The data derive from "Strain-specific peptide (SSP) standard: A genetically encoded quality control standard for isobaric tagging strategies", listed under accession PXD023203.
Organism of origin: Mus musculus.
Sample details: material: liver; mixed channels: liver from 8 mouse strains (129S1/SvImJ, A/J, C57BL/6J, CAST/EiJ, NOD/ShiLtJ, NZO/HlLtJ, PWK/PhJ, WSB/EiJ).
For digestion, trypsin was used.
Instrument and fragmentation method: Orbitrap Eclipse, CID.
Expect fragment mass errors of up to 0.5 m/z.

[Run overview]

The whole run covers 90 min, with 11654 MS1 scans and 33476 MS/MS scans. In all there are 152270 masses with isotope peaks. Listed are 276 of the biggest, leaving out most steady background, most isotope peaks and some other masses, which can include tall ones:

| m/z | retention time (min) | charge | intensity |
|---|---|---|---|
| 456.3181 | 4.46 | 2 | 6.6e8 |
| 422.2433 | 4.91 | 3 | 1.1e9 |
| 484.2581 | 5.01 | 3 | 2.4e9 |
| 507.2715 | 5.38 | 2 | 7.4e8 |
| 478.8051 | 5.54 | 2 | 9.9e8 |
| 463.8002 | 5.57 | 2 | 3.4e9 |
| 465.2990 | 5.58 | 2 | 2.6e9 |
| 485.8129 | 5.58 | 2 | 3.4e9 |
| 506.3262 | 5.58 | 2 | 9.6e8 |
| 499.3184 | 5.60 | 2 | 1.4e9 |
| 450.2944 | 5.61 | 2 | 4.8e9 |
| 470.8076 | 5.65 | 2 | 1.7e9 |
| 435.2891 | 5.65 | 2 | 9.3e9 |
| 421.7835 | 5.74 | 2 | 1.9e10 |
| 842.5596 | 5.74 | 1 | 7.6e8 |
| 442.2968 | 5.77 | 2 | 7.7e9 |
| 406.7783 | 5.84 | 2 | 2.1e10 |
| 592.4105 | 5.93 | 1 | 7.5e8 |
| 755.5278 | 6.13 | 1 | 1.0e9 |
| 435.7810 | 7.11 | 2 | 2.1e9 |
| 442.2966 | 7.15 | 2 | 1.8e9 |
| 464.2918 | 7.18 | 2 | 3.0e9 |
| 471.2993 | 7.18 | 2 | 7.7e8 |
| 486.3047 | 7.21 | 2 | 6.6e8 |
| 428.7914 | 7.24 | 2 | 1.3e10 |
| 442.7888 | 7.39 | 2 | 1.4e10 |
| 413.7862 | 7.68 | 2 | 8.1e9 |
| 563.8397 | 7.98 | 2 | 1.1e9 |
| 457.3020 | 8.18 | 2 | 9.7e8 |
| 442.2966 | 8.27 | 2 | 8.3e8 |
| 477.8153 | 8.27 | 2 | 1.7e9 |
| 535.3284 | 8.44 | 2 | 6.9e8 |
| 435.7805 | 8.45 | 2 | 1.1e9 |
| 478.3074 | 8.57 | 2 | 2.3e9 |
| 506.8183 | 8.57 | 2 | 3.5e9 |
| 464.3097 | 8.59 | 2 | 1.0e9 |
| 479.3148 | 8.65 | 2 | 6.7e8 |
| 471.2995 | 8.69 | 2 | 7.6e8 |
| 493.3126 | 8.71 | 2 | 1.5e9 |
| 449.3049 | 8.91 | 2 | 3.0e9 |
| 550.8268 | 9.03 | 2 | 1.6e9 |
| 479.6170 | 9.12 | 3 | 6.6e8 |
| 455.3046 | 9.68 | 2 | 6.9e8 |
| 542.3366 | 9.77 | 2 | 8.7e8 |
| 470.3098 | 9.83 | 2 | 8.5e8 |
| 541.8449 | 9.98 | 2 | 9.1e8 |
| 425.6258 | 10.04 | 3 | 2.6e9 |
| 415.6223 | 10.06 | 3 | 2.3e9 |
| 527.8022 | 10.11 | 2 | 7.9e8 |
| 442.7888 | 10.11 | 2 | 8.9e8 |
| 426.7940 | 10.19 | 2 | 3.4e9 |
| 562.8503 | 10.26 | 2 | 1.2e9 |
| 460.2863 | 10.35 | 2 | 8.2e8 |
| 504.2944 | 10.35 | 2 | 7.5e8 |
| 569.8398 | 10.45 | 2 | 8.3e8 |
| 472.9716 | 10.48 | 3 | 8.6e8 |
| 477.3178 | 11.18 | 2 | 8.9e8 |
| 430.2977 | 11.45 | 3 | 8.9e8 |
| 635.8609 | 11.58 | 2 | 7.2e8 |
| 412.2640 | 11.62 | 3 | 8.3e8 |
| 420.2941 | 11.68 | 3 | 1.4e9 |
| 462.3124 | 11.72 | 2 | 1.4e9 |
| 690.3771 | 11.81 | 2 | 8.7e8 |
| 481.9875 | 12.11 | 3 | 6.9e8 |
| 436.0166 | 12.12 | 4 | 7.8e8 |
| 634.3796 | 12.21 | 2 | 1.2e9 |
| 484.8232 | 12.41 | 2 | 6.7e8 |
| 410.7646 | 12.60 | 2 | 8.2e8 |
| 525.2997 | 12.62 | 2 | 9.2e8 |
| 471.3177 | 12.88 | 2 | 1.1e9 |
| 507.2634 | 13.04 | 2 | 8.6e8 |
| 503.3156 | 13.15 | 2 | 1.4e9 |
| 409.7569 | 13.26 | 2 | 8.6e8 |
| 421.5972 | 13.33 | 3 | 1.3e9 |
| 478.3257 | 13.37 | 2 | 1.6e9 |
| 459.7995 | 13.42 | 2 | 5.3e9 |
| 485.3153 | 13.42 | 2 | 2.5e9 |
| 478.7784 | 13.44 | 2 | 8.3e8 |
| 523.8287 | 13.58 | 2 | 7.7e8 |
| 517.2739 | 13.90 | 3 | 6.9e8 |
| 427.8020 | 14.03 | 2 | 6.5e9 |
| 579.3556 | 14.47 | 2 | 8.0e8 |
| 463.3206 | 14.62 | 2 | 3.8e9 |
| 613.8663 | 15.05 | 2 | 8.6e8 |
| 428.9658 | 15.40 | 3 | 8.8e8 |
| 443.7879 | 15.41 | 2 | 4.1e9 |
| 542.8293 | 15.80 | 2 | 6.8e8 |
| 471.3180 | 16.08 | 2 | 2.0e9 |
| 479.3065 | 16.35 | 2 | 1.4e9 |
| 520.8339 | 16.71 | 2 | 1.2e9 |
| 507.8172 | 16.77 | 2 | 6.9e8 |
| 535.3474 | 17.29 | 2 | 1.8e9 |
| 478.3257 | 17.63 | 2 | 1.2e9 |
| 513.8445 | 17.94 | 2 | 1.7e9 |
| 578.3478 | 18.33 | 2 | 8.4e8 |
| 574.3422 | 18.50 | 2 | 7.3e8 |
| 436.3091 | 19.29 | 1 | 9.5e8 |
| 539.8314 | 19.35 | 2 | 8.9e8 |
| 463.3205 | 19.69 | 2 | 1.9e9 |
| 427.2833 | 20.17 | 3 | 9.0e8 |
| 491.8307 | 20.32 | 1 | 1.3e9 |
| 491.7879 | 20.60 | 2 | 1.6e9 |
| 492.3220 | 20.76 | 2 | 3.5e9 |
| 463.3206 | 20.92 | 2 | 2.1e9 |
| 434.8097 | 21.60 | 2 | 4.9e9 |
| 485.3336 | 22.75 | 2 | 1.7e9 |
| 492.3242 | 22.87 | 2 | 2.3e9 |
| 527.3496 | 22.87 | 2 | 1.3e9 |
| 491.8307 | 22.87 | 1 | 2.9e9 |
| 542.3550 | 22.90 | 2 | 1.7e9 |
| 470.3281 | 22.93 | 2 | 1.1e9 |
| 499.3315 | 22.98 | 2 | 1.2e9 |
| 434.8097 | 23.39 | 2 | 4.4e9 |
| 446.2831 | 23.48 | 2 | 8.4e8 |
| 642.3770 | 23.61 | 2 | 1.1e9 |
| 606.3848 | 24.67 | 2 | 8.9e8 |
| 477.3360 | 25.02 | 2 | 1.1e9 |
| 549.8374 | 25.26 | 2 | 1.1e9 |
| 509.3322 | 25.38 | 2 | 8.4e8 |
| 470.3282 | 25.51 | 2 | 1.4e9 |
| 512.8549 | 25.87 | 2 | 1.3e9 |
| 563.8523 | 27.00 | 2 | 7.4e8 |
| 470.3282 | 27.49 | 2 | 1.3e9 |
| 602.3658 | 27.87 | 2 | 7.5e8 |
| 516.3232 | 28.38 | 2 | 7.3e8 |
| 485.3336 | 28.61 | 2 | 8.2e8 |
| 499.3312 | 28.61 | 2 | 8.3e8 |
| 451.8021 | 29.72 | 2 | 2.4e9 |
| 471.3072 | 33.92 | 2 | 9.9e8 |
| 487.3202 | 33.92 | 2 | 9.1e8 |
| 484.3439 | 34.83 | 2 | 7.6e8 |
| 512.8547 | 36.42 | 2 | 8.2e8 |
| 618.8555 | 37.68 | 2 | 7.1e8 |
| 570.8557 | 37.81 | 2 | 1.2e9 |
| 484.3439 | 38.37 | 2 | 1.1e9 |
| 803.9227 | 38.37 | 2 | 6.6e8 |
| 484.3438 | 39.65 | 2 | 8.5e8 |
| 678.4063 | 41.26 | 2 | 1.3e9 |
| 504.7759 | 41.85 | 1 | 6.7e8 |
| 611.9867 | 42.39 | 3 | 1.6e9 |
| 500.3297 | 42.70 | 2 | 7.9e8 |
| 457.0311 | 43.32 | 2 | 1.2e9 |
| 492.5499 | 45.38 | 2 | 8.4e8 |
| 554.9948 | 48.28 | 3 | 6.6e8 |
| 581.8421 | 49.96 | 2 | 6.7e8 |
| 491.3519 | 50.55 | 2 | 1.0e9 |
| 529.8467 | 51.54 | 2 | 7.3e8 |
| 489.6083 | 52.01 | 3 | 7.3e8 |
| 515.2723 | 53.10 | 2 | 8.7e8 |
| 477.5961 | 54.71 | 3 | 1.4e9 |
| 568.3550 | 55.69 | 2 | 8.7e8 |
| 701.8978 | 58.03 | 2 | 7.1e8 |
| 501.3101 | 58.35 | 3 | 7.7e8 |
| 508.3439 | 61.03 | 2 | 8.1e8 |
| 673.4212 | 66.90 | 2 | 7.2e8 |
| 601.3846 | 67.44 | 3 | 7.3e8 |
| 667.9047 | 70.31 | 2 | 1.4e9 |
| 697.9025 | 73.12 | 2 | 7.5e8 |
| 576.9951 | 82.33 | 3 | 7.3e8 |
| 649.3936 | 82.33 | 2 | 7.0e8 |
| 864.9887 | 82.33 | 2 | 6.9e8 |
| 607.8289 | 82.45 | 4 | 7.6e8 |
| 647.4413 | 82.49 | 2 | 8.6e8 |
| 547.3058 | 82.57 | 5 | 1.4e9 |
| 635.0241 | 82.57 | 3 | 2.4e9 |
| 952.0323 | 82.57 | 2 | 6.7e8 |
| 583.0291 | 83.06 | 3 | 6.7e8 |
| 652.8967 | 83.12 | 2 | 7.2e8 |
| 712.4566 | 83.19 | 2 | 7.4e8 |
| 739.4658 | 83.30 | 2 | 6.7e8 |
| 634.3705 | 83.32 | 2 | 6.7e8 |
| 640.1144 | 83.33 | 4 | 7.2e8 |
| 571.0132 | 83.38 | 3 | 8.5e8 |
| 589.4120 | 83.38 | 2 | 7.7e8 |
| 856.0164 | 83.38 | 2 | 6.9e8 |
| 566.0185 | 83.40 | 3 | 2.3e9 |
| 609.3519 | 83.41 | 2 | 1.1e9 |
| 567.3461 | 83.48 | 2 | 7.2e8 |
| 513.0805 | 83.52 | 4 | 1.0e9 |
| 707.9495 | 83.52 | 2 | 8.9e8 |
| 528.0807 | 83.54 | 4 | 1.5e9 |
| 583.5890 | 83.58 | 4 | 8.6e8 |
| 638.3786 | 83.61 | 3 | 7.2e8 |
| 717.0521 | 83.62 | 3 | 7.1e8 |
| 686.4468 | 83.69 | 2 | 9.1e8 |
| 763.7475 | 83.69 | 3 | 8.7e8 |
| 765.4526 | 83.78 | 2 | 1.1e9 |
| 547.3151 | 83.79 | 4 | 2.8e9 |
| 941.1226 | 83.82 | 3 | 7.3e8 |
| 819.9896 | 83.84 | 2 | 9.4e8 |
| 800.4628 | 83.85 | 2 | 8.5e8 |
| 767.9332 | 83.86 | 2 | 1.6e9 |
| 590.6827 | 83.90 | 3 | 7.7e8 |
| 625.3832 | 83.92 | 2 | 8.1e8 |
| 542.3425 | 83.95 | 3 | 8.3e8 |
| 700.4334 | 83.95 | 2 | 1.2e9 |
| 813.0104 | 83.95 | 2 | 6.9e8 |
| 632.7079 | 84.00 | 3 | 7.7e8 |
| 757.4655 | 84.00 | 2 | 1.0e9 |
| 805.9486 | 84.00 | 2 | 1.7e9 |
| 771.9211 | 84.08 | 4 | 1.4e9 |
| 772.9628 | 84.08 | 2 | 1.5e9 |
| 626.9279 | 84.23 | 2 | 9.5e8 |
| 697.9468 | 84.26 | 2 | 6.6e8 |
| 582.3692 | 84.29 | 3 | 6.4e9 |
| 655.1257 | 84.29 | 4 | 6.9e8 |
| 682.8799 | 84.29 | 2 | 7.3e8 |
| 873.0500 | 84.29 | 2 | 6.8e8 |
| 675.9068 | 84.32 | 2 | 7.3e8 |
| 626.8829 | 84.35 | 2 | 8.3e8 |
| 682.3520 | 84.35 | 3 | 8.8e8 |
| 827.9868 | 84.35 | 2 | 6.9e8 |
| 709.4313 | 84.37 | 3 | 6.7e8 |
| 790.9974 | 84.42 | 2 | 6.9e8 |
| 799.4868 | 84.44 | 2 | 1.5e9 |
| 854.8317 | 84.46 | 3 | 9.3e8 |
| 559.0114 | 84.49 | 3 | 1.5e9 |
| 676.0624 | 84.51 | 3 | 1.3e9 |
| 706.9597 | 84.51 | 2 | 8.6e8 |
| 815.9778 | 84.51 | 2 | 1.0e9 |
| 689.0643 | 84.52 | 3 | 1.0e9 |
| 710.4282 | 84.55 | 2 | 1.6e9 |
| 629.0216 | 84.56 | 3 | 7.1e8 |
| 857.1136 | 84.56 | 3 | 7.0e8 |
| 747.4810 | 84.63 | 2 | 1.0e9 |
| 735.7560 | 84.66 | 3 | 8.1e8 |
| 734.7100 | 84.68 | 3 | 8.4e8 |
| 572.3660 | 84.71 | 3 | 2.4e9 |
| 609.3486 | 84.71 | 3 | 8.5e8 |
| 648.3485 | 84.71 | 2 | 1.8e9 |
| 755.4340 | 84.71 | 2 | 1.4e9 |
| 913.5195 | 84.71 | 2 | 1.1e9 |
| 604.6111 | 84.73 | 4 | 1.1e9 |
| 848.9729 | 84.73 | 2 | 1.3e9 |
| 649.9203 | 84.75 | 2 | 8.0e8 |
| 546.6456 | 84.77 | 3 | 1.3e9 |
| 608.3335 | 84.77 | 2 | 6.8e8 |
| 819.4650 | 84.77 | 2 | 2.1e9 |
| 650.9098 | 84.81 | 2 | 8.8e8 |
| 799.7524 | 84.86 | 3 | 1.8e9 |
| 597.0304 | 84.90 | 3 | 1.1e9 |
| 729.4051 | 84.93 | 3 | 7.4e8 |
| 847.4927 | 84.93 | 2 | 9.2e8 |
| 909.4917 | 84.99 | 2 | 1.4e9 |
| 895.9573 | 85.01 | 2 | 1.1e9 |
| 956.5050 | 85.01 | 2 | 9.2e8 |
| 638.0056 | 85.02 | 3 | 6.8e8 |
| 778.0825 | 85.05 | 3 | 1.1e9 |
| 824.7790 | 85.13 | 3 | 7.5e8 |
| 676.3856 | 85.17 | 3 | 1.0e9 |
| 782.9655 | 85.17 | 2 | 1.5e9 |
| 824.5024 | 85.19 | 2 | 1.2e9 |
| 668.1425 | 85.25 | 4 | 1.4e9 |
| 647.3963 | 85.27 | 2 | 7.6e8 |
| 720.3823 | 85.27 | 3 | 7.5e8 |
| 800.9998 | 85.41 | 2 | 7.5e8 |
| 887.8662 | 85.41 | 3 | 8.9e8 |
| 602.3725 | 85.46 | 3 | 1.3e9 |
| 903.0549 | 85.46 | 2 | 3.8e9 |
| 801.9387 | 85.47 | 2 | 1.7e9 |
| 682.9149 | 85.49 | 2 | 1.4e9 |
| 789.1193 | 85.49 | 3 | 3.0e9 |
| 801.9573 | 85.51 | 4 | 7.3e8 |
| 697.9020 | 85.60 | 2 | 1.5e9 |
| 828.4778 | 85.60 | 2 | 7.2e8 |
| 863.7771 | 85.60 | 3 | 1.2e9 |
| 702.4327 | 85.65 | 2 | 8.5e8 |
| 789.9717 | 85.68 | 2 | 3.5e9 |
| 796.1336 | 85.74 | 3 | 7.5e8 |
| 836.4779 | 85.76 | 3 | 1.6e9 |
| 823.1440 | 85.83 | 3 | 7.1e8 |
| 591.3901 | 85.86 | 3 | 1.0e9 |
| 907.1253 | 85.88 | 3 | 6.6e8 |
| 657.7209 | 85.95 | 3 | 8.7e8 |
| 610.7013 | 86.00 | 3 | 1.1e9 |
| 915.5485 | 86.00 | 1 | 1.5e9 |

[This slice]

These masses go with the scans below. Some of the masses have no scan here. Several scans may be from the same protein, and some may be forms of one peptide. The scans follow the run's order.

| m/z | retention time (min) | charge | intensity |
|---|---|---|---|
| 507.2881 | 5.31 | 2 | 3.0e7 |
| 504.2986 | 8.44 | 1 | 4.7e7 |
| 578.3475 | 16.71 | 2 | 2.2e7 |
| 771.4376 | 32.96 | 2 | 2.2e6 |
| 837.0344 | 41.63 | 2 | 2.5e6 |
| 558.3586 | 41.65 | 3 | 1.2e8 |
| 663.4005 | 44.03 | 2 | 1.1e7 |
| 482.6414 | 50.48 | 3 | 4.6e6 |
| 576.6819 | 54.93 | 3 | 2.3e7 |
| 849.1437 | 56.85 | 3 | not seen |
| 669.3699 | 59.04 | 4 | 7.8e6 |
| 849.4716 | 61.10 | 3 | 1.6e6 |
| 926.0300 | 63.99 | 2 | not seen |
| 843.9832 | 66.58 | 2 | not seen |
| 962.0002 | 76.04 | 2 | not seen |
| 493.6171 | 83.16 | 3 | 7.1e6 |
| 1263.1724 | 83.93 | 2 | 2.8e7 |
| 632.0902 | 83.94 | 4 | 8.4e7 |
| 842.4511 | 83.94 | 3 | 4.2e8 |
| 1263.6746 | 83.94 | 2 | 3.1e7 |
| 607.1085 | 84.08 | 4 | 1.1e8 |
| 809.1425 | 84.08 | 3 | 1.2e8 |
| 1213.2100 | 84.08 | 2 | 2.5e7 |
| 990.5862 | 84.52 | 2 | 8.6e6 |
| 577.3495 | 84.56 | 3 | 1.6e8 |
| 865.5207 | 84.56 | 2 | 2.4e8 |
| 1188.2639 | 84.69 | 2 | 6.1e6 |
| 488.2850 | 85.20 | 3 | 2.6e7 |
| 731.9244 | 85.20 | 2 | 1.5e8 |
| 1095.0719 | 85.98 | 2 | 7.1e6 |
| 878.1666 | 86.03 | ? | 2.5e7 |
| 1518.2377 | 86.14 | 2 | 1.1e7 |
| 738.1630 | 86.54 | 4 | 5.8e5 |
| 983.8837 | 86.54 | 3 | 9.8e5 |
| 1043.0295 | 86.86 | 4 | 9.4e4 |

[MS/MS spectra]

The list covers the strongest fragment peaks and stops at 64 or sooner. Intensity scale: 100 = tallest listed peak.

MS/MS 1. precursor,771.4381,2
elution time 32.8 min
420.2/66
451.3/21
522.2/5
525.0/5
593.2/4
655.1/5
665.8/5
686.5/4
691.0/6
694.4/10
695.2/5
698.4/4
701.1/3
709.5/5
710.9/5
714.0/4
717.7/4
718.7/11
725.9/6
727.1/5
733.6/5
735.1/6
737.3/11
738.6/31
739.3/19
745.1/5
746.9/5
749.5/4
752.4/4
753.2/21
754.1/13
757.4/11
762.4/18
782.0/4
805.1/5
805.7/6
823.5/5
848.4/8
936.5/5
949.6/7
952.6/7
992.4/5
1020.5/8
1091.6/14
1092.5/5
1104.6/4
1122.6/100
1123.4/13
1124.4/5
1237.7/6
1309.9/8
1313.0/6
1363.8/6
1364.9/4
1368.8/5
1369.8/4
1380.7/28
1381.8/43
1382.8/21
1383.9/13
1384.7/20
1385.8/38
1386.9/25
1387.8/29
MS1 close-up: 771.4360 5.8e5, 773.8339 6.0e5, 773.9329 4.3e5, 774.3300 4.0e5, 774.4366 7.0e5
Peaks accounted for: 451.3 is y(1) +K[TMTpro], 522.2 is y(2) +A, 694.4 is y(4) +TA, 823.5 is y(5) +E, 952.6 is y(6) +E, 1122.6 is y(8) +GI, 420.2 is b(1) +[TMTpro]-N[Deamidated], 848.4 is b(5), 949.6 is b(6) +T, 1020.5 is b(7) +A, 1091.6 is b(8) +A, 1104.6 is y(8)-H2O, 762.4 is precursor-H2O++, 695.2 is y(4) 13C, 1092.5 is b(8) 13C, 1123.4 is y(8) 13C
Peptide call: [TMTpro]-N[Deamidated]GIEETAAK[TMTpro] (99%)

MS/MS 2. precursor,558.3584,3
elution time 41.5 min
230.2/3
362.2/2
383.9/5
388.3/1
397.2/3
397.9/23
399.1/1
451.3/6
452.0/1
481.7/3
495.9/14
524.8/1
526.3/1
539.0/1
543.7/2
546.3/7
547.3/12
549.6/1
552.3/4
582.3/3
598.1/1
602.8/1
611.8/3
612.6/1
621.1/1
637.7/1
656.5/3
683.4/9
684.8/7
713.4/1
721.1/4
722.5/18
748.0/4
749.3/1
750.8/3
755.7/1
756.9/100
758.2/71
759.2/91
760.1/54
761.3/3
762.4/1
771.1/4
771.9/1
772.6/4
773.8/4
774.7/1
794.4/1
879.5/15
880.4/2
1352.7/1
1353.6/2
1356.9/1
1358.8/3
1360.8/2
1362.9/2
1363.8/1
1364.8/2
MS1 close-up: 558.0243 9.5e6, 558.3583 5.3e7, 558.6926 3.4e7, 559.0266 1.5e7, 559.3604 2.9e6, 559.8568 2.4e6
Peaks accounted for: 451.3 is y(1) +K[TMTpro], 582.3 is y(2) +M, 683.4 is y(3) +T, 879.5 is y(5) +PV, 656.5 is y(6)++ +K[TMTpro], 397.9 is b(2)++ +[TMTpro]-GK[TMTpro], 495.9 is b(4)++ +PV, 546.3 is b(5)++ +T, 611.8 is b(6)++ +M, 880.4 is y(5) 13C
Peptide call: [TMTpro]-GK[TMTpro]PVTMK[TMTpro] (90%)

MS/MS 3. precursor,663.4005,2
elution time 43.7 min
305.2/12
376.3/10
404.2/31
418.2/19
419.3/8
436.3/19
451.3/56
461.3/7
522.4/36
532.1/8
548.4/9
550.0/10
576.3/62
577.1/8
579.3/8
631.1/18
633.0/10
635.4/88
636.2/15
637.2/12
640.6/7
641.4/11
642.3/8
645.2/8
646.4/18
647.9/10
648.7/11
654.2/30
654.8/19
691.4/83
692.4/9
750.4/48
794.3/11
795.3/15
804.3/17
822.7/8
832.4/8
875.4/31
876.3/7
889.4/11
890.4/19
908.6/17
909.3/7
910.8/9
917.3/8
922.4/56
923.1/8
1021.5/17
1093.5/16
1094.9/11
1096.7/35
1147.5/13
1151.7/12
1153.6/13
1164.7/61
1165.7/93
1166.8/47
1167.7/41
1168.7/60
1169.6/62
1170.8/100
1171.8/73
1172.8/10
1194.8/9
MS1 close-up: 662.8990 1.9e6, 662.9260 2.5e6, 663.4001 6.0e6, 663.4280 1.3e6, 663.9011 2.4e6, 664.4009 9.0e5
Peaks accounted for: 451.3 is y(1) +K[TMTpro], 522.4 is y(2) +A, 635.4 is y(3) +I, 750.4 is y(4) +D, 922.4 is y(6) +GD, 404.2 is b(1) +[TMTpro]-V, 461.3 is b(2) +G, 576.3 is b(3) +D, 691.4 is b(4) +D, 804.3 is b(5) +I, 875.4 is b(6) +A, 376.3 is a(1), 548.4 is a(3), 654.2 is precursor-H2O++, 692.4 is b(4) 13C, 876.3 is b(6) 13C
Peptide call: [TMTpro]-VGDDIAK[TMTpro] (99%)

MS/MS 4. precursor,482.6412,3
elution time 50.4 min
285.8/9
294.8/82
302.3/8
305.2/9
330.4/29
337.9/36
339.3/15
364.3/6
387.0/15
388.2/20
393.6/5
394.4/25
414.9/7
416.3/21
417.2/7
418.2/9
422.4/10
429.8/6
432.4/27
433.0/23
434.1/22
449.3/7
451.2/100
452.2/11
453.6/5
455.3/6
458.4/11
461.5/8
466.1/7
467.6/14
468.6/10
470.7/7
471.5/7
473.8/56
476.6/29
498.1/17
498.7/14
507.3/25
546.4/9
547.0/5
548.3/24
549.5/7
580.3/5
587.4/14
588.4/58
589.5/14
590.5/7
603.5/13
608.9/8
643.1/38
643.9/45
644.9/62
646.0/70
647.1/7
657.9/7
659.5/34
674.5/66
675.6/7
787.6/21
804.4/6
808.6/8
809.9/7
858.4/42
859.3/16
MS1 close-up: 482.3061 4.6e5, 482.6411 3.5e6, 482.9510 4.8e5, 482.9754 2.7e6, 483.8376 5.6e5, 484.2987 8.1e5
Peaks accounted for: 451.2 is y(1) +K[TMTpro], 588.4 is y(2) +H, 294.8 is y(2)++, 659.5 is y(3) +A, 330.4 is y(3)++, 387.0 is y(4)++ +L, 507.3 is y(6)++ +LQ, 546.4 is b(2) +[TMTpro]-QL, 674.5 is b(3) +Q, 787.6 is b(4) +L, 394.4 is b(4)++, 858.4 is b(5) +A, 429.8 is b(5)++, 452.2 is y(1) 13C, 589.5 is y(2) 13C, 675.6 is b(3) 13C, 859.3 is b(5) 13C
Peptide call: [TMTpro]-QLQLAHK[TMTpro] (40%); or [TMTpro]-QLQLHAK[TMTpro] (30%)
The order of two neighbouring residues is in doubt.

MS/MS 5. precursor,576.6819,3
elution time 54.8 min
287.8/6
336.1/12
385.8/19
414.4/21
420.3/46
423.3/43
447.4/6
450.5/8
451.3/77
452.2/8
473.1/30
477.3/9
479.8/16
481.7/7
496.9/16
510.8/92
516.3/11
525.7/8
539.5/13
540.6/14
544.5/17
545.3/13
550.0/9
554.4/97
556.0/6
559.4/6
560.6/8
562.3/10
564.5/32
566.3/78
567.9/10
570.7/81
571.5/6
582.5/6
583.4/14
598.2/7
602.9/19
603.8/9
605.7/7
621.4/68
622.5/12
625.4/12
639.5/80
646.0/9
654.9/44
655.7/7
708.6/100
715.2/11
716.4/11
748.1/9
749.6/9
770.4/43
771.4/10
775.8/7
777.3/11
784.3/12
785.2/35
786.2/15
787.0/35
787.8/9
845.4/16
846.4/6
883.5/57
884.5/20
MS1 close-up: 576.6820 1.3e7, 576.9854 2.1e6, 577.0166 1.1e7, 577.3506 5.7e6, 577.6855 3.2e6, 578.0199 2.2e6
Peaks accounted for: 451.3 is y(1) +K[TMTpro], 564.5 is y(2) +I, 621.4 is y(3) +G, 708.6 is y(4) +S, 845.4 is y(5) +H, 423.3 is y(5)++, 479.8 is y(6)++ +I, 654.9 is y(10)++, 420.3 is b(1) +[TMTpro]-N[Deamidated], 477.3 is b(2) +G, 770.4 is b(5) +PPV, 883.5 is b(6) +I, 510.8 is b(7)++ +H, 554.4 is b(8)++ +S, 639.5 is b(10)++ +GI, 385.8 is b(5)++ or y(8)+++, 570.7 is precursor-H2O+++, 452.2 is y(1) 13C, 622.5 is y(3) 13C, 771.4 is b(5) 13C, 846.4 is y(5) 13C, 884.5 is b(6) 13C
Peptide call: [TMTpro]-N[Deamidated]GPPVIHSGIK[TMTpro] (99%)

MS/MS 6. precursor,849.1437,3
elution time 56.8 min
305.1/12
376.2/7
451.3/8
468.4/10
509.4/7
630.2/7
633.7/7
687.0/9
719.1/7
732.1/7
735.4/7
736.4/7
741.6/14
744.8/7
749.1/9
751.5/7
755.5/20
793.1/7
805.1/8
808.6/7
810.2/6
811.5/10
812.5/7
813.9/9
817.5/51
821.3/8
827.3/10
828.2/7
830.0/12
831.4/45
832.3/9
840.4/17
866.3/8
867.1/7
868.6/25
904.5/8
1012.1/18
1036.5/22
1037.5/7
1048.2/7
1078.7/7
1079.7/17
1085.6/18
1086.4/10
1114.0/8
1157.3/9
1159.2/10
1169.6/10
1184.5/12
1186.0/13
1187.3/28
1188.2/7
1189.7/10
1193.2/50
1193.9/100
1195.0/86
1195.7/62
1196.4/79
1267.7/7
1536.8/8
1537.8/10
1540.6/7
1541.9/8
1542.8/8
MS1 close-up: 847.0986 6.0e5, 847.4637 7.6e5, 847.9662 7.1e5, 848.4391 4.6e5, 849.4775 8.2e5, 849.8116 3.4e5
Peaks accounted for: 451.3 is y(1) +K[TMTpro], 687.0 is y(10)++, 755.5 is y(11)++ +H, 1012.1 is y(16)++, 1085.6 is y(17)++ +F, 376.2 is b(1) +[TMTpro]-A, 1036.5 is b(7), 1048.2 is b(17)++, 1037.5 is b(7) 13C
Peptide call: [TMTpro]-AFLSSPEHVNRPINGNGK[TMTpro] (90%)

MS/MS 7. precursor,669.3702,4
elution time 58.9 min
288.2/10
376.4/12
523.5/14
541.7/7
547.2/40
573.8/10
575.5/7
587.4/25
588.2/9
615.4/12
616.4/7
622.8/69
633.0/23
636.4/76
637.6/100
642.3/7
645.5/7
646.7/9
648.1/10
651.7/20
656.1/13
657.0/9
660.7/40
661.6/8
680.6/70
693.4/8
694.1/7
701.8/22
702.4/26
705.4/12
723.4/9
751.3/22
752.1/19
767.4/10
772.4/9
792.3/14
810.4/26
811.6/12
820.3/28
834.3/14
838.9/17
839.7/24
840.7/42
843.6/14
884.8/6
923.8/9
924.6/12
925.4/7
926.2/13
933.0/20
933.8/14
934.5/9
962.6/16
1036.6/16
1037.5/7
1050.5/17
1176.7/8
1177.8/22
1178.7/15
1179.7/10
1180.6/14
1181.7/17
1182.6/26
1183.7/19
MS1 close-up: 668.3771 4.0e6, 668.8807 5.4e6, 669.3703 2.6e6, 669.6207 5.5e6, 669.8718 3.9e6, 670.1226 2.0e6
Peaks accounted for: 701.8 is y(10)++, 884.8 is y(13)++ +EHV, 933.0 is y(14)++ +P, 767.4 is y(18)+++, 723.4 is b(4), 810.4 is b(5) +S, 1036.6 is b(7) +PE, 587.4 is b(8)++ +H, 962.6 is b(15)++, 642.3 is b(15)+++, 705.4 is b(4)-H2O, 376.4 is y(4)++ or b(1), 547.2 is y(12)+++ or b(12)+++, 636.4 is y(3) or b(3), 680.6 is y(16)+++ or b(16)+++, 751.3 is y(4) or y(11)++, 820.3 is b(12)++ or y(12)++, 811.6 is b(5) 13C, 1037.5 is b(7) 13C
Peptide call: [TMTpro]-AFLSSPEHVNRPINGN[Deamidated]GK[TMTpro]Q (45%); or [TMTpro]-AFLSSPEHVNRPINGNGK[TMTpro]Q[Deamidated] (25%); or [TMTpro]-AFLSSPEHVN[Deamidated]RPINGNGK[TMTpro]Q (20%); or [TMTpro]-AFLSSPEHVNRPIN[Deamidated]GNGK[TMTpro]Q (5%)
Positional isomers that this scan does not fully resolve.

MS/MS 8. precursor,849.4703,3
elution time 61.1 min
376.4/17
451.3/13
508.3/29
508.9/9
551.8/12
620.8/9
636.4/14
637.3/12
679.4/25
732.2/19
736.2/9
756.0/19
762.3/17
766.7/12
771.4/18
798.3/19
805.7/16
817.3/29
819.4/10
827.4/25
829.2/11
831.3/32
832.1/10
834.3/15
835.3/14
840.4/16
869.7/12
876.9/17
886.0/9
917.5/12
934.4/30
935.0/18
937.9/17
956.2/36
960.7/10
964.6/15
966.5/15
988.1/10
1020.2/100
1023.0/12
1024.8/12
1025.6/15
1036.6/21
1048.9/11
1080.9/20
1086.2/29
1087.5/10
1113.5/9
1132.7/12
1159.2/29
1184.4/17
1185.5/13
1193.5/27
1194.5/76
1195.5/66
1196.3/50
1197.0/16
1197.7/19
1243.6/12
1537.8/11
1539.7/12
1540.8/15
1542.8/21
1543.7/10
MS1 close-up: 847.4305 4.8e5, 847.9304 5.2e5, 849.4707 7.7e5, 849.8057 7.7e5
Relative to scan 6, the neutral mass is about 0.98 Da heavier. Shared peaks include that scan's b(1), b(7), y(1) and y(11)++.
Peaks accounted for: 451.3 is y(1) +K[TMTpro], 508.3 is y(2) +G, 679.4 is y(4) +GN, 756.0 is y(11)++, 956.2 is y(15)++, 1086.2 is y(17)++ +FL, 376.4 is b(1) +[TMTpro]-A, 636.4 is b(3) +FL, 1036.6 is b(7), 1542.8 is b(11), 876.9 is b(13)++ +PI, 934.4 is b(14)++ +N[Deamidated], 1020.2 is b(16)++ +GN, 1048.9 is b(17)++ +G, 1543.7 is b(11) 13C
Peptide call: [TMTpro]-AFLSSPEHVNRPIN[Deamidated]GNGK[TMTpro] (80%); or [TMTpro]-AFLSSPEHVNRPINGN[Deamidated]GK[TMTpro] (10%)
Positional isomers that this scan does not fully resolve.

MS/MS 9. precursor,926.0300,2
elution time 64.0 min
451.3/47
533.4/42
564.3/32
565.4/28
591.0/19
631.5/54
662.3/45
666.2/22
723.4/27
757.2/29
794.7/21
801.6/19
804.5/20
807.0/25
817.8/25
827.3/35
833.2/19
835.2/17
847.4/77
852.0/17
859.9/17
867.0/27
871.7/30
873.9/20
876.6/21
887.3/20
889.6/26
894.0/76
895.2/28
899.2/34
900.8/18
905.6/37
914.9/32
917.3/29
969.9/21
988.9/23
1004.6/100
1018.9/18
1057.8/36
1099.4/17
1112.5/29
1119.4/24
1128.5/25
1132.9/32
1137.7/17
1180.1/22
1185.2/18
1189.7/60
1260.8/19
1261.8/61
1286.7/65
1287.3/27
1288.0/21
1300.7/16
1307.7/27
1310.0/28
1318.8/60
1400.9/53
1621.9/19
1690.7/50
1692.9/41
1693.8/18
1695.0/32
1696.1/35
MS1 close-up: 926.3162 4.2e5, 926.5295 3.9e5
Peaks accounted for: 451.3 is y(1) +K[TMTpro], 723.4 is y(4) +GTN, 794.7 is y(5) +A, 1004.6 is y(7) +PL, 1132.9 is y(9) +GA, 1189.7 is y(10) +G, 1318.8 is y(11) +Q[Deamidated], 533.4 is b(2) +[TMTpro]-LD, 662.3 is b(3) +Q[Deamidated], 847.4 is b(6) +GGA, 1057.8 is b(8) +PL, 1128.5 is b(9) +A, 1286.7 is b(11) +GT, 1400.9 is b(12) +N, 889.6 is y(6)-H2O, 1300.7 is y(11)-H2O, 917.3 is precursor-H2O++
Peptide call: [TMTpro]-LDQ[Deamidated]GGAPLAGTNK[TMTpro] (99%)

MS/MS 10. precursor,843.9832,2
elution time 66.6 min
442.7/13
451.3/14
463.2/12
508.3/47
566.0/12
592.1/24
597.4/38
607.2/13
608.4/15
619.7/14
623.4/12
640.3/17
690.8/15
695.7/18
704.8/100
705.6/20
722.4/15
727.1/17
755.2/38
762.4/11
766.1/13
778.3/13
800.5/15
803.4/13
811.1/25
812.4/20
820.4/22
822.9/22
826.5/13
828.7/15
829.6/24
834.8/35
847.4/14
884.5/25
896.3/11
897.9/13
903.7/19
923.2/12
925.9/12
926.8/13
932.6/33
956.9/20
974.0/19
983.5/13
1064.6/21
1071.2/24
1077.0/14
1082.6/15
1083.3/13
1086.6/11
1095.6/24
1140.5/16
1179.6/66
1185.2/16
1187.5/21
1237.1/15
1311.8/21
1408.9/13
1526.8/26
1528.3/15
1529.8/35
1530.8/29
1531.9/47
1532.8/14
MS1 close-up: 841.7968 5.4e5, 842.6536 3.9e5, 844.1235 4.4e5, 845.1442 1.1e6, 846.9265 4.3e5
Peaks accounted for: 451.3 is y(1) +K[TMTpro], 508.3 is y(2) +G, 623.4 is y(3) +D, 722.4 is y(4) +V, 932.6 is y(6) +PL, 1095.6 is y(7) +Y, 1311.8 is y(9) +SE, 463.2 is b(2) +[TMTpro]-AS, 755.2 is b(4) +EY, 1064.6 is b(7) +PLV, 1179.6 is b(8) +D, 834.8 is precursor-H2O++
Peptide call: [TMTpro]-ASEYPLVDGK[TMTpro] (99%)

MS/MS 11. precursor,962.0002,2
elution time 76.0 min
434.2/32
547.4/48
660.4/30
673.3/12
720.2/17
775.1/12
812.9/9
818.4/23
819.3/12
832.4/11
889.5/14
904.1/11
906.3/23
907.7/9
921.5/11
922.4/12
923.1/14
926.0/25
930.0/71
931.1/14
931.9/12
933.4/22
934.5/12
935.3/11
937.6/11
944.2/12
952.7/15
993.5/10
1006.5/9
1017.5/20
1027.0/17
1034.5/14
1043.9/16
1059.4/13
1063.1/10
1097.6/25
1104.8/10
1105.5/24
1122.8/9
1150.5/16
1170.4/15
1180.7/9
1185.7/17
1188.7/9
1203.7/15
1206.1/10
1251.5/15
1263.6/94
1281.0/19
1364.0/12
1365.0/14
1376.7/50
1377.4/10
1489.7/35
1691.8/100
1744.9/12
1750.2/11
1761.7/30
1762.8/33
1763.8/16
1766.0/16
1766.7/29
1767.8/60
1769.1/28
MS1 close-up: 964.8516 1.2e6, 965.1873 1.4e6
Peaks accounted for: 720.2 is y(7), 819.3 is y(8) +V, 906.3 is y(9) +S, 1034.5 is y(10) +Q, 1105.5 is y(11) +A, 1263.6 is y(13) +GT, 1376.7 is y(14) +L, 1489.7 is y(15) +I, 434.2 is b(1) +[TMTpro]-E, 547.4 is b(2) +I, 660.4 is b(3) +L, 818.4 is b(5) +GT, 889.5 is b(6) +A, 1017.5 is b(7) +Q, 1203.7 is b(9) +SV, 1691.8 is b(14), 1185.7 is b(9)-H2O
Peptide call: [TMTpro]-EILGTAQSVGCNVDGR (99%)

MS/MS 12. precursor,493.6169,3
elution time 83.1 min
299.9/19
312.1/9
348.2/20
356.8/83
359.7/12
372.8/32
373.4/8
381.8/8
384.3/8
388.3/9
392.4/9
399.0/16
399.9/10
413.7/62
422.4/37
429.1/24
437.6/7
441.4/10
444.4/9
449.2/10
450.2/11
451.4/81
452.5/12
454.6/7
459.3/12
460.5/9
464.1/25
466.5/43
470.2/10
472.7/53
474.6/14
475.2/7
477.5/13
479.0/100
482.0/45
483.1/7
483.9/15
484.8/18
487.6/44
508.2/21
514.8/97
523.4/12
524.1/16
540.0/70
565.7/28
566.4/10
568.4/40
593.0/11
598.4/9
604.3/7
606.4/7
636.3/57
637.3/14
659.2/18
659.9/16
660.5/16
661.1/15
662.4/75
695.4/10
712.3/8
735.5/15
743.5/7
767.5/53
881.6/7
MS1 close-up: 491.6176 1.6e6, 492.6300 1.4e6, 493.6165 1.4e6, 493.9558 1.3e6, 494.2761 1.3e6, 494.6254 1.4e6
Peaks accounted for: 451.4 is y(1) +K[TMTpro], 598.4 is y(2) +M[Oxidation], 299.9 is y(2)++, 712.3 is y(3) +N, 356.8 is y(3)++, 422.4 is y(4)++ +M, 479.0 is y(5)++ +L, 523.4 is b(2) +[TMTpro]-FA, 636.3 is b(3) +L, 767.5 is b(4) +M, 384.3 is b(4)++, 881.6 is b(5) +N, 441.4 is b(5)++, 695.4 is y(3)-NH3, 452.5 is y(1) 13C, 637.3 is b(3) 13C
Peptide call: [TMTpro]-FALMNM[Oxidation]K[TMTpro] (99%)

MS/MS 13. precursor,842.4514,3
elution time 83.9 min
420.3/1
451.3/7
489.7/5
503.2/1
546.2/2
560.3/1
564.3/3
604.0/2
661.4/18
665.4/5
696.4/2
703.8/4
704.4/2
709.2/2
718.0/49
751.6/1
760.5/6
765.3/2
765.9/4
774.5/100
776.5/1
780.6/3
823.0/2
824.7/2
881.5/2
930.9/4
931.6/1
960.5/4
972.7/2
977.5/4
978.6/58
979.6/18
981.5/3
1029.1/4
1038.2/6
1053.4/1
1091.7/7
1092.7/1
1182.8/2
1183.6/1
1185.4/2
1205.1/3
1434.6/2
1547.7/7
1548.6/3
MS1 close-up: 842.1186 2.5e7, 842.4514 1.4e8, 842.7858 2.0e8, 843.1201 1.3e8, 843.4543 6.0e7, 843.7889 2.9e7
Peaks accounted for: 451.3 is y(1) +K[TMTpro], 564.3 is y(2) +I, 665.4 is y(3) +T, 780.6 is y(4) +D, 978.6 is y(6) +PT, 489.7 is y(6)++, 1091.7 is y(7) +I, 703.8 is y(10)++ +SDI, 696.4 is b(3) +[TMTpro]-DYL, 604.0 is b(8)++, 661.4 is b(9)++ +D, 718.0 is b(10)++ +I, 1547.7 is b(11) +I, 774.5 is b(11)++, 930.9 is b(14)++ +PTD, 981.5 is b(15)++ +T, 1038.2 is b(16)++ +I, 960.5 is y(6)-H2O, 765.3 is b(11)-H2O++, 1029.1 is b(16)-H2O++, 977.5 is a(6), 979.6 is y(6) 13C, 1092.7 is y(7) 13C, 1548.6 is b(11) 13C
Peptide call: [TMTpro]-DYLHGDNSDIIPTDTIK[TMTpro] (99%)

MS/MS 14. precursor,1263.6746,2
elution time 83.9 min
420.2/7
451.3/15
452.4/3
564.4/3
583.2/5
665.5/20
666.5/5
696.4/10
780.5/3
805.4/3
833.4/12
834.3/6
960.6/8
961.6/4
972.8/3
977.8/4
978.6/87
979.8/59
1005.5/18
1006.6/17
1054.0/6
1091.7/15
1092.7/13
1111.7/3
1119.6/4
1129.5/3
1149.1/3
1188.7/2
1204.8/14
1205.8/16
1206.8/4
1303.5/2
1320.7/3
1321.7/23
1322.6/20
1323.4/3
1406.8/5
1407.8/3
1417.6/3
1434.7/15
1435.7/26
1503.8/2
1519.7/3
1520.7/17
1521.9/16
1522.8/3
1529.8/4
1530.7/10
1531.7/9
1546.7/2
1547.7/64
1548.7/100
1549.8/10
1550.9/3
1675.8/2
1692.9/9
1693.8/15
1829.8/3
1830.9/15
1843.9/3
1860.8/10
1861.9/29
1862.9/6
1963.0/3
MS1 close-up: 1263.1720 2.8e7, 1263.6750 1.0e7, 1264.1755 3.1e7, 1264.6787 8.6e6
Peaks accounted for: 451.3 is y(1) +K[TMTpro], 564.4 is y(2) +I, 665.5 is y(3) +T, 780.5 is y(4) +D, 978.6 is y(6) +PT, 1091.7 is y(7) +I, 1204.8 is y(8) +I, 1406.8 is y(10) +SD, 1520.7 is y(11) +N, 1692.9 is y(13) +GD, 1829.8 is y(14) +H, 420.2 is b(1) +[TMTpro]-D, 583.2 is b(2) +Y, 696.4 is b(3) +L, 833.4 is b(4) +H, 1005.5 is b(6) +GD, 1119.6 is b(7) +N, 1321.7 is b(9) +SD, 1434.7 is b(10) +I, 1547.7 is b(11) +I, 1860.8 is b(14) +PTD, 960.6 is y(6)-H2O, 1503.8 is y(11)-NH3, 1675.8 is y(13)-NH3, 1188.7 is b(8)-H2O, 1303.5 is b(9)-H2O, 1417.6 is b(10)-NH3, 1529.8 is b(11)-H2O, 1530.7 is b(11)-NH3, 1843.9 is b(14)-NH3, 805.4 is a(4), 1519.7 is a(11), 452.4 is y(1) 13C, 666.5 is y(3) 13C, 834.3 is b(4) 13C, 979.8 is y(6) 13C, 1322.6 is b(9) 13C, 1407.8 is y(10) 13C, 1521.9 is y(11) 13C, 1531.7 is b(11)-NH3 13C
Peptide call: [TMTpro]-DYLHGDNSDIIPTDTIK[TMTpro] as its M+1 isotope (99%)

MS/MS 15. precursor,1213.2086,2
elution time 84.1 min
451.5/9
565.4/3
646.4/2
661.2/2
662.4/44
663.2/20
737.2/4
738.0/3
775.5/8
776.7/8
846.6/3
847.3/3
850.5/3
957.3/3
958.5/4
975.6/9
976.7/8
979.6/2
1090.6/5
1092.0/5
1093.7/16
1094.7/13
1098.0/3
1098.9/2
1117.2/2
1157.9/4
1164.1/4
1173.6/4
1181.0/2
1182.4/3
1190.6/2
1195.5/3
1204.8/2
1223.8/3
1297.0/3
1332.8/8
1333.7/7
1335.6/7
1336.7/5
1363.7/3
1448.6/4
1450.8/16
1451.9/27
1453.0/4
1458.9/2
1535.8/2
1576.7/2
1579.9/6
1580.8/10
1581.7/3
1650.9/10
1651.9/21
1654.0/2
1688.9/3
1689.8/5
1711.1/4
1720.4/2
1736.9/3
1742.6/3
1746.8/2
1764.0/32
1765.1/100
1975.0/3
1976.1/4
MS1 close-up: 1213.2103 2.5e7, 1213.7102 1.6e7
Peaks accounted for: 451.5 is y(1) +K[TMTpro], 565.4 is y(2) +N, 662.4 is y(3) +P, 775.5 is y(4) +L, 846.6 is y(5) +A, 975.6 is y(6) +E, 1090.6 is y(7) +D, 1332.8 is y(9) +EI, 1688.9 is y(12) +LQD, 850.5 is b(2) +[TMTpro]-K[TMTpro]L, 1093.7 is b(4) +QD, 1450.8 is b(7) +EID, 1579.9 is b(8) +E, 1650.9 is b(9) +A, 1764.0 is b(10) +L, 1975.0 is b(12) +PN, 958.5 is y(6)-NH3, 663.2 is y(3) 13C, 1094.7 is b(4) 13C, 1333.7 is y(9) 13C
Peptide call: [TMTpro]-K[TMTpro]LQDEIDEALPNK[TMTpro] (99%)

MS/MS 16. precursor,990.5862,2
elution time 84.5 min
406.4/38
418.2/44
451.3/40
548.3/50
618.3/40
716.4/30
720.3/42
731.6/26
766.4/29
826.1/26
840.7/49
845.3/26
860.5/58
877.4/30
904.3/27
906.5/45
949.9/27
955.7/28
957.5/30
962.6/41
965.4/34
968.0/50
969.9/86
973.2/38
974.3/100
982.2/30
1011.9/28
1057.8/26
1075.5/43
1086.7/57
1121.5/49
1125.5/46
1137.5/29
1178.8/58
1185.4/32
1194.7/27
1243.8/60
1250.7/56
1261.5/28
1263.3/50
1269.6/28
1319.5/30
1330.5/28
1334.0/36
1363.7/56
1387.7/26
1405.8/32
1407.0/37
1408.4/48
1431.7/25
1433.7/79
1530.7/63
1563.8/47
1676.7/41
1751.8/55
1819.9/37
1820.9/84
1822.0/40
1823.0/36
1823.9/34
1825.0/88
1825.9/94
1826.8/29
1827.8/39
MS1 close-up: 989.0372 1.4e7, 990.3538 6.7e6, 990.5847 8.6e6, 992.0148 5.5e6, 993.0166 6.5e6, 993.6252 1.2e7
Peaks accounted for: 451.3 is y(1) +K[TMTpro], 766.4 is y(4) +SEV, 418.2 is b(1) +[TMTpro]-I, 716.4 is b(4) +LNA, 1086.7 is b(7) +QEL, 877.4 is y(5)-NH3, 1431.7 is y(10)-H2O, 955.7 is b(6)-H2O
Peptide call: [TMTpro]-ILNAQELQSEVK[TMTpro] (90%)

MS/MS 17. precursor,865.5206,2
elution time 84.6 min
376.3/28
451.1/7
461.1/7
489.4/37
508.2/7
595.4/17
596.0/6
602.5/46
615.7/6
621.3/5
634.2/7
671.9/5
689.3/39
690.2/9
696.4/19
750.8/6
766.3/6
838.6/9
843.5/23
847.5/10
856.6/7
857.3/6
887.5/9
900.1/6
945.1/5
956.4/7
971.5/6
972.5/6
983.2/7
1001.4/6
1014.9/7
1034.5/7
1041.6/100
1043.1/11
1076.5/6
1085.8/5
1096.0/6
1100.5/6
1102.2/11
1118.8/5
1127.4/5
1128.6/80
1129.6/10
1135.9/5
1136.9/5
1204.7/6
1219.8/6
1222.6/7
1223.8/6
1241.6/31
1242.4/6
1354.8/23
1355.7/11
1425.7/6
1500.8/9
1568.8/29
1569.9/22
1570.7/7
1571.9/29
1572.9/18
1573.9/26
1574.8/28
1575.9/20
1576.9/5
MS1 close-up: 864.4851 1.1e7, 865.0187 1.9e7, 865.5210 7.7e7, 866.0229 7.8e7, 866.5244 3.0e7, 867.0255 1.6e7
Peaks accounted for: 595.4 is y(3) +SGK[TMTpro], 696.4 is y(4) +T, 843.5 is y(5) +F, 1041.6 is y(7) +PT, 1128.6 is y(8) +S, 1241.6 is y(9) +L, 621.3 is y(9)++, 1354.8 is y(10) +L, 376.3 is b(1) +[TMTpro]-A, 489.4 is b(2) +L, 602.5 is b(3) +L, 887.5 is b(6) +SPT, 1222.6 is b(9) +FTS, 1204.7 is b(9)-H2O, 856.6 is precursor-H2O++, 1129.6 is y(8) 13C, 1355.7 is y(10) 13C
Peptide call: [TMTpro]-ALLSPTFTSGK[TMTpro] (99%)

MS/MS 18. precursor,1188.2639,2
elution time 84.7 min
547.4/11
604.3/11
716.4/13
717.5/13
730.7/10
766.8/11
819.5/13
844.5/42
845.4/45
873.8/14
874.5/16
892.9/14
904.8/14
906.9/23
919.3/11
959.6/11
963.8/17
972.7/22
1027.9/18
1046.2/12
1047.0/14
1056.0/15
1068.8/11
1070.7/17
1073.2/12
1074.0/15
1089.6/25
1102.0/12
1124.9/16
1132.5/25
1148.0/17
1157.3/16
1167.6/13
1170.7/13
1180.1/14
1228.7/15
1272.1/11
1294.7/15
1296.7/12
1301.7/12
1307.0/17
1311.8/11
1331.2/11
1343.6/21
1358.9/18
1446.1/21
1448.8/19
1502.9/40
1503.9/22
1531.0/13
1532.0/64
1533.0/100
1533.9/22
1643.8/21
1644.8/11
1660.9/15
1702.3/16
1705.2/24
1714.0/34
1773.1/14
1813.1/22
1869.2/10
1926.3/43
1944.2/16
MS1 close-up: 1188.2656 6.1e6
Peaks accounted for: 873.8 is y(5), 1532.0 is y(8) +PEK[TMTpro], 766.8 is y(8)++, 1773.1 is y(10) +LQ, 716.4 is b(4), 844.5 is b(5) +Q, 1070.7 is b(7) +PE, 1502.9 is b(8) +K[TMTpro], 547.4 is y(2)-NH3, 1869.2 is y(11)-NH3, 1926.3 is y(12)-NH3, 1503.9 is b(8) 13C
Peptide call: [TMTpro]-QGLLQPEK[TMTpro]PIVLK[TMTpro] (65%); or [TMTpro]-QGILQPEK[TMTpro]PIVLK[TMTpro] (35%)
I/L variants: identical fragment masses.

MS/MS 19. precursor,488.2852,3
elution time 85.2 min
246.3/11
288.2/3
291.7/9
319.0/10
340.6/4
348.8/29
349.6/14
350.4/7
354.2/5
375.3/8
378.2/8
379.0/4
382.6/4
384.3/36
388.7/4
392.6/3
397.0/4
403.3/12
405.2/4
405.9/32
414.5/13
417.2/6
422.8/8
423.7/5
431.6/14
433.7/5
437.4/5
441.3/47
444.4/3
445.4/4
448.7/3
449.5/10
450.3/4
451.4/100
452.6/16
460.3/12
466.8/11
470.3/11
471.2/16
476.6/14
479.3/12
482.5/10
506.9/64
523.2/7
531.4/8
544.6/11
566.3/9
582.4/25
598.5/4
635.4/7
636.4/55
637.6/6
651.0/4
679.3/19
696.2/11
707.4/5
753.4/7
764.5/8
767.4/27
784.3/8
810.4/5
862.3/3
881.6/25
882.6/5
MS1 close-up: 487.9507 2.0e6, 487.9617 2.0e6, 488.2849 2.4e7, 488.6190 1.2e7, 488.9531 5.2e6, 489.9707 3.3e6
Against scan 12, this peptide measures about 16.00 Da lighter. Shared peaks include scan 12's b(2), b(3), b(4), b(4)++, b(5), b(5)++ and y(1). Moved by the same mass, divided by the ion's charge: scan 12's y(2) to 582.4, y(2)++ to 291.7, y(3) to 696.2, y(3)++ to 348.8, y(4)++ to 414.5.
Peaks accounted for: 451.4 is y(1) +K[TMTpro], 582.4 is y(2) +M, 291.7 is y(2)++, 696.2 is y(3) +N, 348.8 is y(3)++, 414.5 is y(4)++ +M, 471.2 is y(5)++ +L, 523.2 is b(2) +[TMTpro]-FA, 636.4 is b(3) +L, 767.4 is b(4) +M, 384.3 is b(4)++, 881.6 is b(5) +N, 441.3 is b(5)++, 679.3 is y(3)-NH3, 482.5 is precursor-H2O+++, 637.6 is b(3) 13C, 882.6 is b(5) 13C
Peptide call: [TMTpro]-FALMNMK[TMTpro] (99%)

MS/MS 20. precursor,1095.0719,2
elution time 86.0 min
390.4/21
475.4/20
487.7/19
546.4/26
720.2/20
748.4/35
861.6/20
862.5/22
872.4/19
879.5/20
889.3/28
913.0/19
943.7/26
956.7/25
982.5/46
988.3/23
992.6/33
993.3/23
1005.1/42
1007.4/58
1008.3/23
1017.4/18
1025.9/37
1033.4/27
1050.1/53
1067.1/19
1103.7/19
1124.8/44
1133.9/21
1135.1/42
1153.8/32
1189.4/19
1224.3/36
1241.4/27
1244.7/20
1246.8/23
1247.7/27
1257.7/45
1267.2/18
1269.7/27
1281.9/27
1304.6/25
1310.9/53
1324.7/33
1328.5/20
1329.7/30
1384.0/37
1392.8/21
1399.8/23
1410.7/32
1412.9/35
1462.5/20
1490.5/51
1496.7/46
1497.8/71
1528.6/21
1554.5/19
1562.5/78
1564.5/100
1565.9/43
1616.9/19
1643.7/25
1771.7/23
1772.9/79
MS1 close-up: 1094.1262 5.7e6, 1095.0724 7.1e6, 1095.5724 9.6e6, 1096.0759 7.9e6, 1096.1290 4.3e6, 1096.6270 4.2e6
Peaks accounted for: 861.6 is y(7), 1189.4 is y(11), 1246.8 is y(12) +G, 1496.7 is y(14) +SY, 1643.7 is y(15) +F, 1771.7 is y(17) +GA, 475.4 is b(2) +[TMTpro]-IG, 546.4 is b(3) +A, 943.7 is b(6) +FSY, 1257.7 is b(10), 1399.8 is b(12) +AA, 1392.8 is y(13)-NH3, 982.5 is b(7)-H2O, 390.4 is a(1)
Peptide call: [TMTpro]-IGAFSYGSGLAASFFSFR (99%)

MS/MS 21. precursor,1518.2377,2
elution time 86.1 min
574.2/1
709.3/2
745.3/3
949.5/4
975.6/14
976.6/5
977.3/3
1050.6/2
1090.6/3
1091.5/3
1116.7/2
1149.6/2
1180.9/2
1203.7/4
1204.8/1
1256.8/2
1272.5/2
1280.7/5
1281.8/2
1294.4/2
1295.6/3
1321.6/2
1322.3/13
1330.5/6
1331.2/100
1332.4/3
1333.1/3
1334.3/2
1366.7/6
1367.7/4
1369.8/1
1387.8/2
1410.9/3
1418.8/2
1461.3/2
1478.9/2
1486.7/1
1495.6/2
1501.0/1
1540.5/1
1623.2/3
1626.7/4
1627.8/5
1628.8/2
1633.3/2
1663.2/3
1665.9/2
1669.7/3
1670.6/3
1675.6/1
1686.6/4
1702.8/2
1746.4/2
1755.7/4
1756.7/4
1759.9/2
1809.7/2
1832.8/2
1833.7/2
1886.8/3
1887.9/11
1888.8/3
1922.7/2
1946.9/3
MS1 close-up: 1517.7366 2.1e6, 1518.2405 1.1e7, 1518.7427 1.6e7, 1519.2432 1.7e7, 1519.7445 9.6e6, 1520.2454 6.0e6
Peaks accounted for: 975.6 is y(8), 1090.6 is y(9) +D, 1203.7 is y(10) +L, 1366.7 is y(11) +Y, 1495.6 is y(12) +E, 1755.7 is y(14) +EM, 1886.8 is y(15) +M, 949.5 is b(6), 1149.6 is b(8) +TV, 1280.7 is b(9) +M, 1669.7 is b(12) +EME, 1832.8 is b(13) +Y, 1321.6 is y(22)-H2O++, 976.6 is y(8) 13C, 1091.5 is y(9) 13C, 1204.8 is y(10) 13C, 1281.8 is b(9) 13C, 1367.7 is y(11) 13C, 1670.6 is b(12) 13C, 1756.7 is y(14) 13C, 1833.7 is b(13) 13C
Peptide call: [TMTpro]-APPTYDTVMEMEYLDMVLNETLR (99%)

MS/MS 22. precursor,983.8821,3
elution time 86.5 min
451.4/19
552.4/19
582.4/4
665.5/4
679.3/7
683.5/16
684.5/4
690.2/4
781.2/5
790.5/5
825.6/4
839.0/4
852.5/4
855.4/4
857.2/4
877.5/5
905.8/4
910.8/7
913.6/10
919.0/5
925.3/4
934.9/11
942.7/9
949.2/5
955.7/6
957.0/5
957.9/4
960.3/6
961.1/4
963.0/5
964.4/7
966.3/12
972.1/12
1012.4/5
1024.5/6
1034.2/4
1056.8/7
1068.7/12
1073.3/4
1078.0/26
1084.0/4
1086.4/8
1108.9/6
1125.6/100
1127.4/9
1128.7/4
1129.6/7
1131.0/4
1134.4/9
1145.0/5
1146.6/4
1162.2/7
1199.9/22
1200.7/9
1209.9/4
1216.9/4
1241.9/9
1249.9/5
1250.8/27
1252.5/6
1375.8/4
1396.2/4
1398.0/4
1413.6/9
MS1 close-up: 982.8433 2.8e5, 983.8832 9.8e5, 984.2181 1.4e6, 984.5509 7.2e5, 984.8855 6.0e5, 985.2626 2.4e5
Peaks accounted for: 451.4 is y(1) +K[TMTpro], 552.4 is y(2) +T, 683.5 is y(3) +M, 1125.6 is y(7), 679.3 is b(3) +[TMTpro]-FQV, 1078.0 is b(16)++, 1134.4 is b(17)++ +L, 1199.9 is b(18)++ +M, 1127.4 is y(17)-H2O++, 1146.6 is b(7)-H2O, 1068.7 is b(16)-H2O++, 684.5 is y(3) 13C
Peptide call: [TMTpro]-FQVPFQLLTSLMDIDTLMTK[TMTpro] (90%)

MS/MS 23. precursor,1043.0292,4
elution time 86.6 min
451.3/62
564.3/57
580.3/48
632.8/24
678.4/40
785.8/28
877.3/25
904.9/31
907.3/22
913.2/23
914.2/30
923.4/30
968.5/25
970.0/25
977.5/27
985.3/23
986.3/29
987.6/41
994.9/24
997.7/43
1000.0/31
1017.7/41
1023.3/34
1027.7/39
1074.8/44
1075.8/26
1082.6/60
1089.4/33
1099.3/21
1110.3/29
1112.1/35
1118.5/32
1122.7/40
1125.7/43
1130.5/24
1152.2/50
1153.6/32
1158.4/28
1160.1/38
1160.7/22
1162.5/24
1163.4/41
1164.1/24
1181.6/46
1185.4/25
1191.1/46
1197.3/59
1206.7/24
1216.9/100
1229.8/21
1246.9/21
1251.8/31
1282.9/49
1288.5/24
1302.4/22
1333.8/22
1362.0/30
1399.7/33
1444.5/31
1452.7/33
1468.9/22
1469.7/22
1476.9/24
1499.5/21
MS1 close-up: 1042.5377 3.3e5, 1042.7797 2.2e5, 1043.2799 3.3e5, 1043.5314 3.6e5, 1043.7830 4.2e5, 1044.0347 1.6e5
Peaks accounted for: 451.3 is y(1) +K[TMTpro], 580.3 is y(2) +E, 632.8 is y(8)++, 1089.4 is y(17)++, 1162.5 is y(18)++ +F, 1468.9 is b(11), 1074.8 is b(18)++, 1452.7 is b(25)++, 987.6 is b(16)-H2O++, 1122.7 is b(19)-H2O++, 1229.8 is b(21)-H2O++, 923.4 is y(5) or b(6), 1469.7 is b(11) 13C
Peptide call: [TMTpro]-DVLGAYSMDVITSTSFGVNVDSLNNPEDPFVEK[TMTpro] as its M+1 isotope (75%)

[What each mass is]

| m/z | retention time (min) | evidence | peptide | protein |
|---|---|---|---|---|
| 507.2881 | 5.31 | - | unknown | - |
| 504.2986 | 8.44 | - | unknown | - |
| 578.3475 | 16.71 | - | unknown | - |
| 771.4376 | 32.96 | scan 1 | [TMTpro]-N[Deamidated]GIEETAAK[TMTpro] | Hsd17b11 |
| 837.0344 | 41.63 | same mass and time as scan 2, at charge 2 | [TMTpro]-GK[TMTpro]PVTMK[TMTpro] | Cyp3a11 (or a close relative) |
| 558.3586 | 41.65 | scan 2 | [TMTpro]-GK[TMTpro]PVTMK[TMTpro] | Cyp3a11 (or a close relative) |
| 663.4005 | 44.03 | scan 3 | [TMTpro]-VGDDIAK[TMTpro] | Rpl12 |
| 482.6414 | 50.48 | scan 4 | [TMTpro]-QLQLAHK[TMTpro] (only a guess) | - |
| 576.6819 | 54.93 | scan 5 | [TMTpro]-N[Deamidated]GPPVIHSGIK[TMTpro] | Uox |
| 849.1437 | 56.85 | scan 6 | [TMTpro]-AFLSSPEHVNRPINGNGK[TMTpro] | Gstp1 (or a close relative) |
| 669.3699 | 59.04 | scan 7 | [TMTpro]-AFLSSPEHVNRPINGN[Deamidated]GK[TMTpro]Q (site uncertain) | Gstp1 (or a close relative) |
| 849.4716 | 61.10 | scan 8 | [TMTpro]-AFLSSPEHVNRPIN[Deamidated]GNGK[TMTpro] (site uncertain) | Gstp1 (or a close relative) |
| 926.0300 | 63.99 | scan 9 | [TMTpro]-LDQ[Deamidated]GGAPLAGTNK[TMTpro] | Aldob |
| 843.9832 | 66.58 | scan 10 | [TMTpro]-ASEYPLVDGK[TMTpro] | Hmgcs2 |
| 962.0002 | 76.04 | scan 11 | [TMTpro]-EILGTAQSVGCNVDGR | Rpl12 |
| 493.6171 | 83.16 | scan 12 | [TMTpro]-FALMNM[Oxidation]K[TMTpro] | Cyp3a11 (or a close relative) |
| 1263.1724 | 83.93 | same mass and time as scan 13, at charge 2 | [TMTpro]-DYLHGDNSDIIPTDTIK[TMTpro] | Uox |
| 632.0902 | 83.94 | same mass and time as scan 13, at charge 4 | [TMTpro]-DYLHGDNSDIIPTDTIK[TMTpro] | Uox |
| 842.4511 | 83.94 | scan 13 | [TMTpro]-DYLHGDNSDIIPTDTIK[TMTpro] | Uox |
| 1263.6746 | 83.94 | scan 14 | [TMTpro]-DYLHGDNSDIIPTDTIK[TMTpro] as its M+1 isotope | Uox |
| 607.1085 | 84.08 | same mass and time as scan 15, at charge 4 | [TMTpro]-K[TMTpro]LQDEIDEALPNK[TMTpro] | Cyp3a11 |
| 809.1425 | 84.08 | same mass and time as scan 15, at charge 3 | [TMTpro]-K[TMTpro]LQDEIDEALPNK[TMTpro] | Cyp3a11 |
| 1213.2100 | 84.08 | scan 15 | [TMTpro]-K[TMTpro]LQDEIDEALPNK[TMTpro] | Cyp3a11 |
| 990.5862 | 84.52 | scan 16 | [TMTpro]-ILNAQELQSEVK[TMTpro] | Tdo2 |
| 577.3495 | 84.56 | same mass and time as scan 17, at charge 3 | [TMTpro]-ALLSPTFTSGK[TMTpro] | Cyp3a11 (or a close relative) |
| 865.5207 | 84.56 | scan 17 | [TMTpro]-ALLSPTFTSGK[TMTpro] | Cyp3a11 (or a close relative) |
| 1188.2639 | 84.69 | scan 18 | [TMTpro]-QGLLQPEK[TMTpro]PIVLK[TMTpro] (I or L uncertain) | Cyp3a11 (or a close relative) |
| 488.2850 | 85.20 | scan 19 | [TMTpro]-FALMNMK[TMTpro] | Cyp3a11 (or a close relative) |
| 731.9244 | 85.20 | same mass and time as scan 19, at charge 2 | [TMTpro]-FALMNMK[TMTpro] | Cyp3a11 (or a close relative) |
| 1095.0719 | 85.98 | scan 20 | [TMTpro]-IGAFSYGSGLAASFFSFR | Hmgcs2 |
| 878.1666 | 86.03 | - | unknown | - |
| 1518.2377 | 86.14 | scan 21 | [TMTpro]-APPTYDTVMEMEYLDMVLNETLR | Cyp3a11 (or a close relative) |
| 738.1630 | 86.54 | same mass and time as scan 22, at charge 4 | [TMTpro]-FQVPFQLLTSLMDIDTLMTK[TMTpro] | Tdo2 |
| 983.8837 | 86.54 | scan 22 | [TMTpro]-FQVPFQLLTSLMDIDTLMTK[TMTpro] | Tdo2 |
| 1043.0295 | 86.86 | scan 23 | [TMTpro]-DVLGAYSMDVITSTSFGVNVDSLNNPEDPFVEK[TMTpro] as its M+1 isotope (uncertain) | Cyp3a11, if the peptide is right |

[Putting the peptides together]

- Scans 2, 12, 15, 17, 18, 19 and 21: 6 peptides of Cytochrome P450 3A11 (Cyp3a11, Q64459). These scans cover residues 131-141, 167-173, 331-366, 448-454 and 481-493 of its 504 residues. 5 of the peptides could also come from a close relative. Scan 23 may belong here too.
- Scans 3 and 11: 2 peptides of Large ribosomal subunit protein uL11 (Rpl12, P35979). These scans cover residues 42-48 and 131-146 of its 165 residues.
- Scans 5, 13 and 14: 2 peptides of Uricase (Uox, P25688). These scans cover residues 56-72 and 148-158 of its 303 residues.
- Scans 6, 7 and 8: 2 peptides of Glutathione S-transferase P 1 (Gstp1, P19157). These scans cover residues 192-210 of its 210 residues. Each could also come from a close relative.
- Scans 10 and 20: 2 peptides of Hydroxymethylglutaryl-CoA synthase, mitochondrial (Hmgcs2, P54869). These scans cover residues 247-256 and 407-424 of its 508 residues.
- Scans 16 and 22: 2 peptides of Tryptophan 2,3-dioxygenase (Tdo2, P48776). These scans cover residues 51-62 and 304-323 of its 406 residues.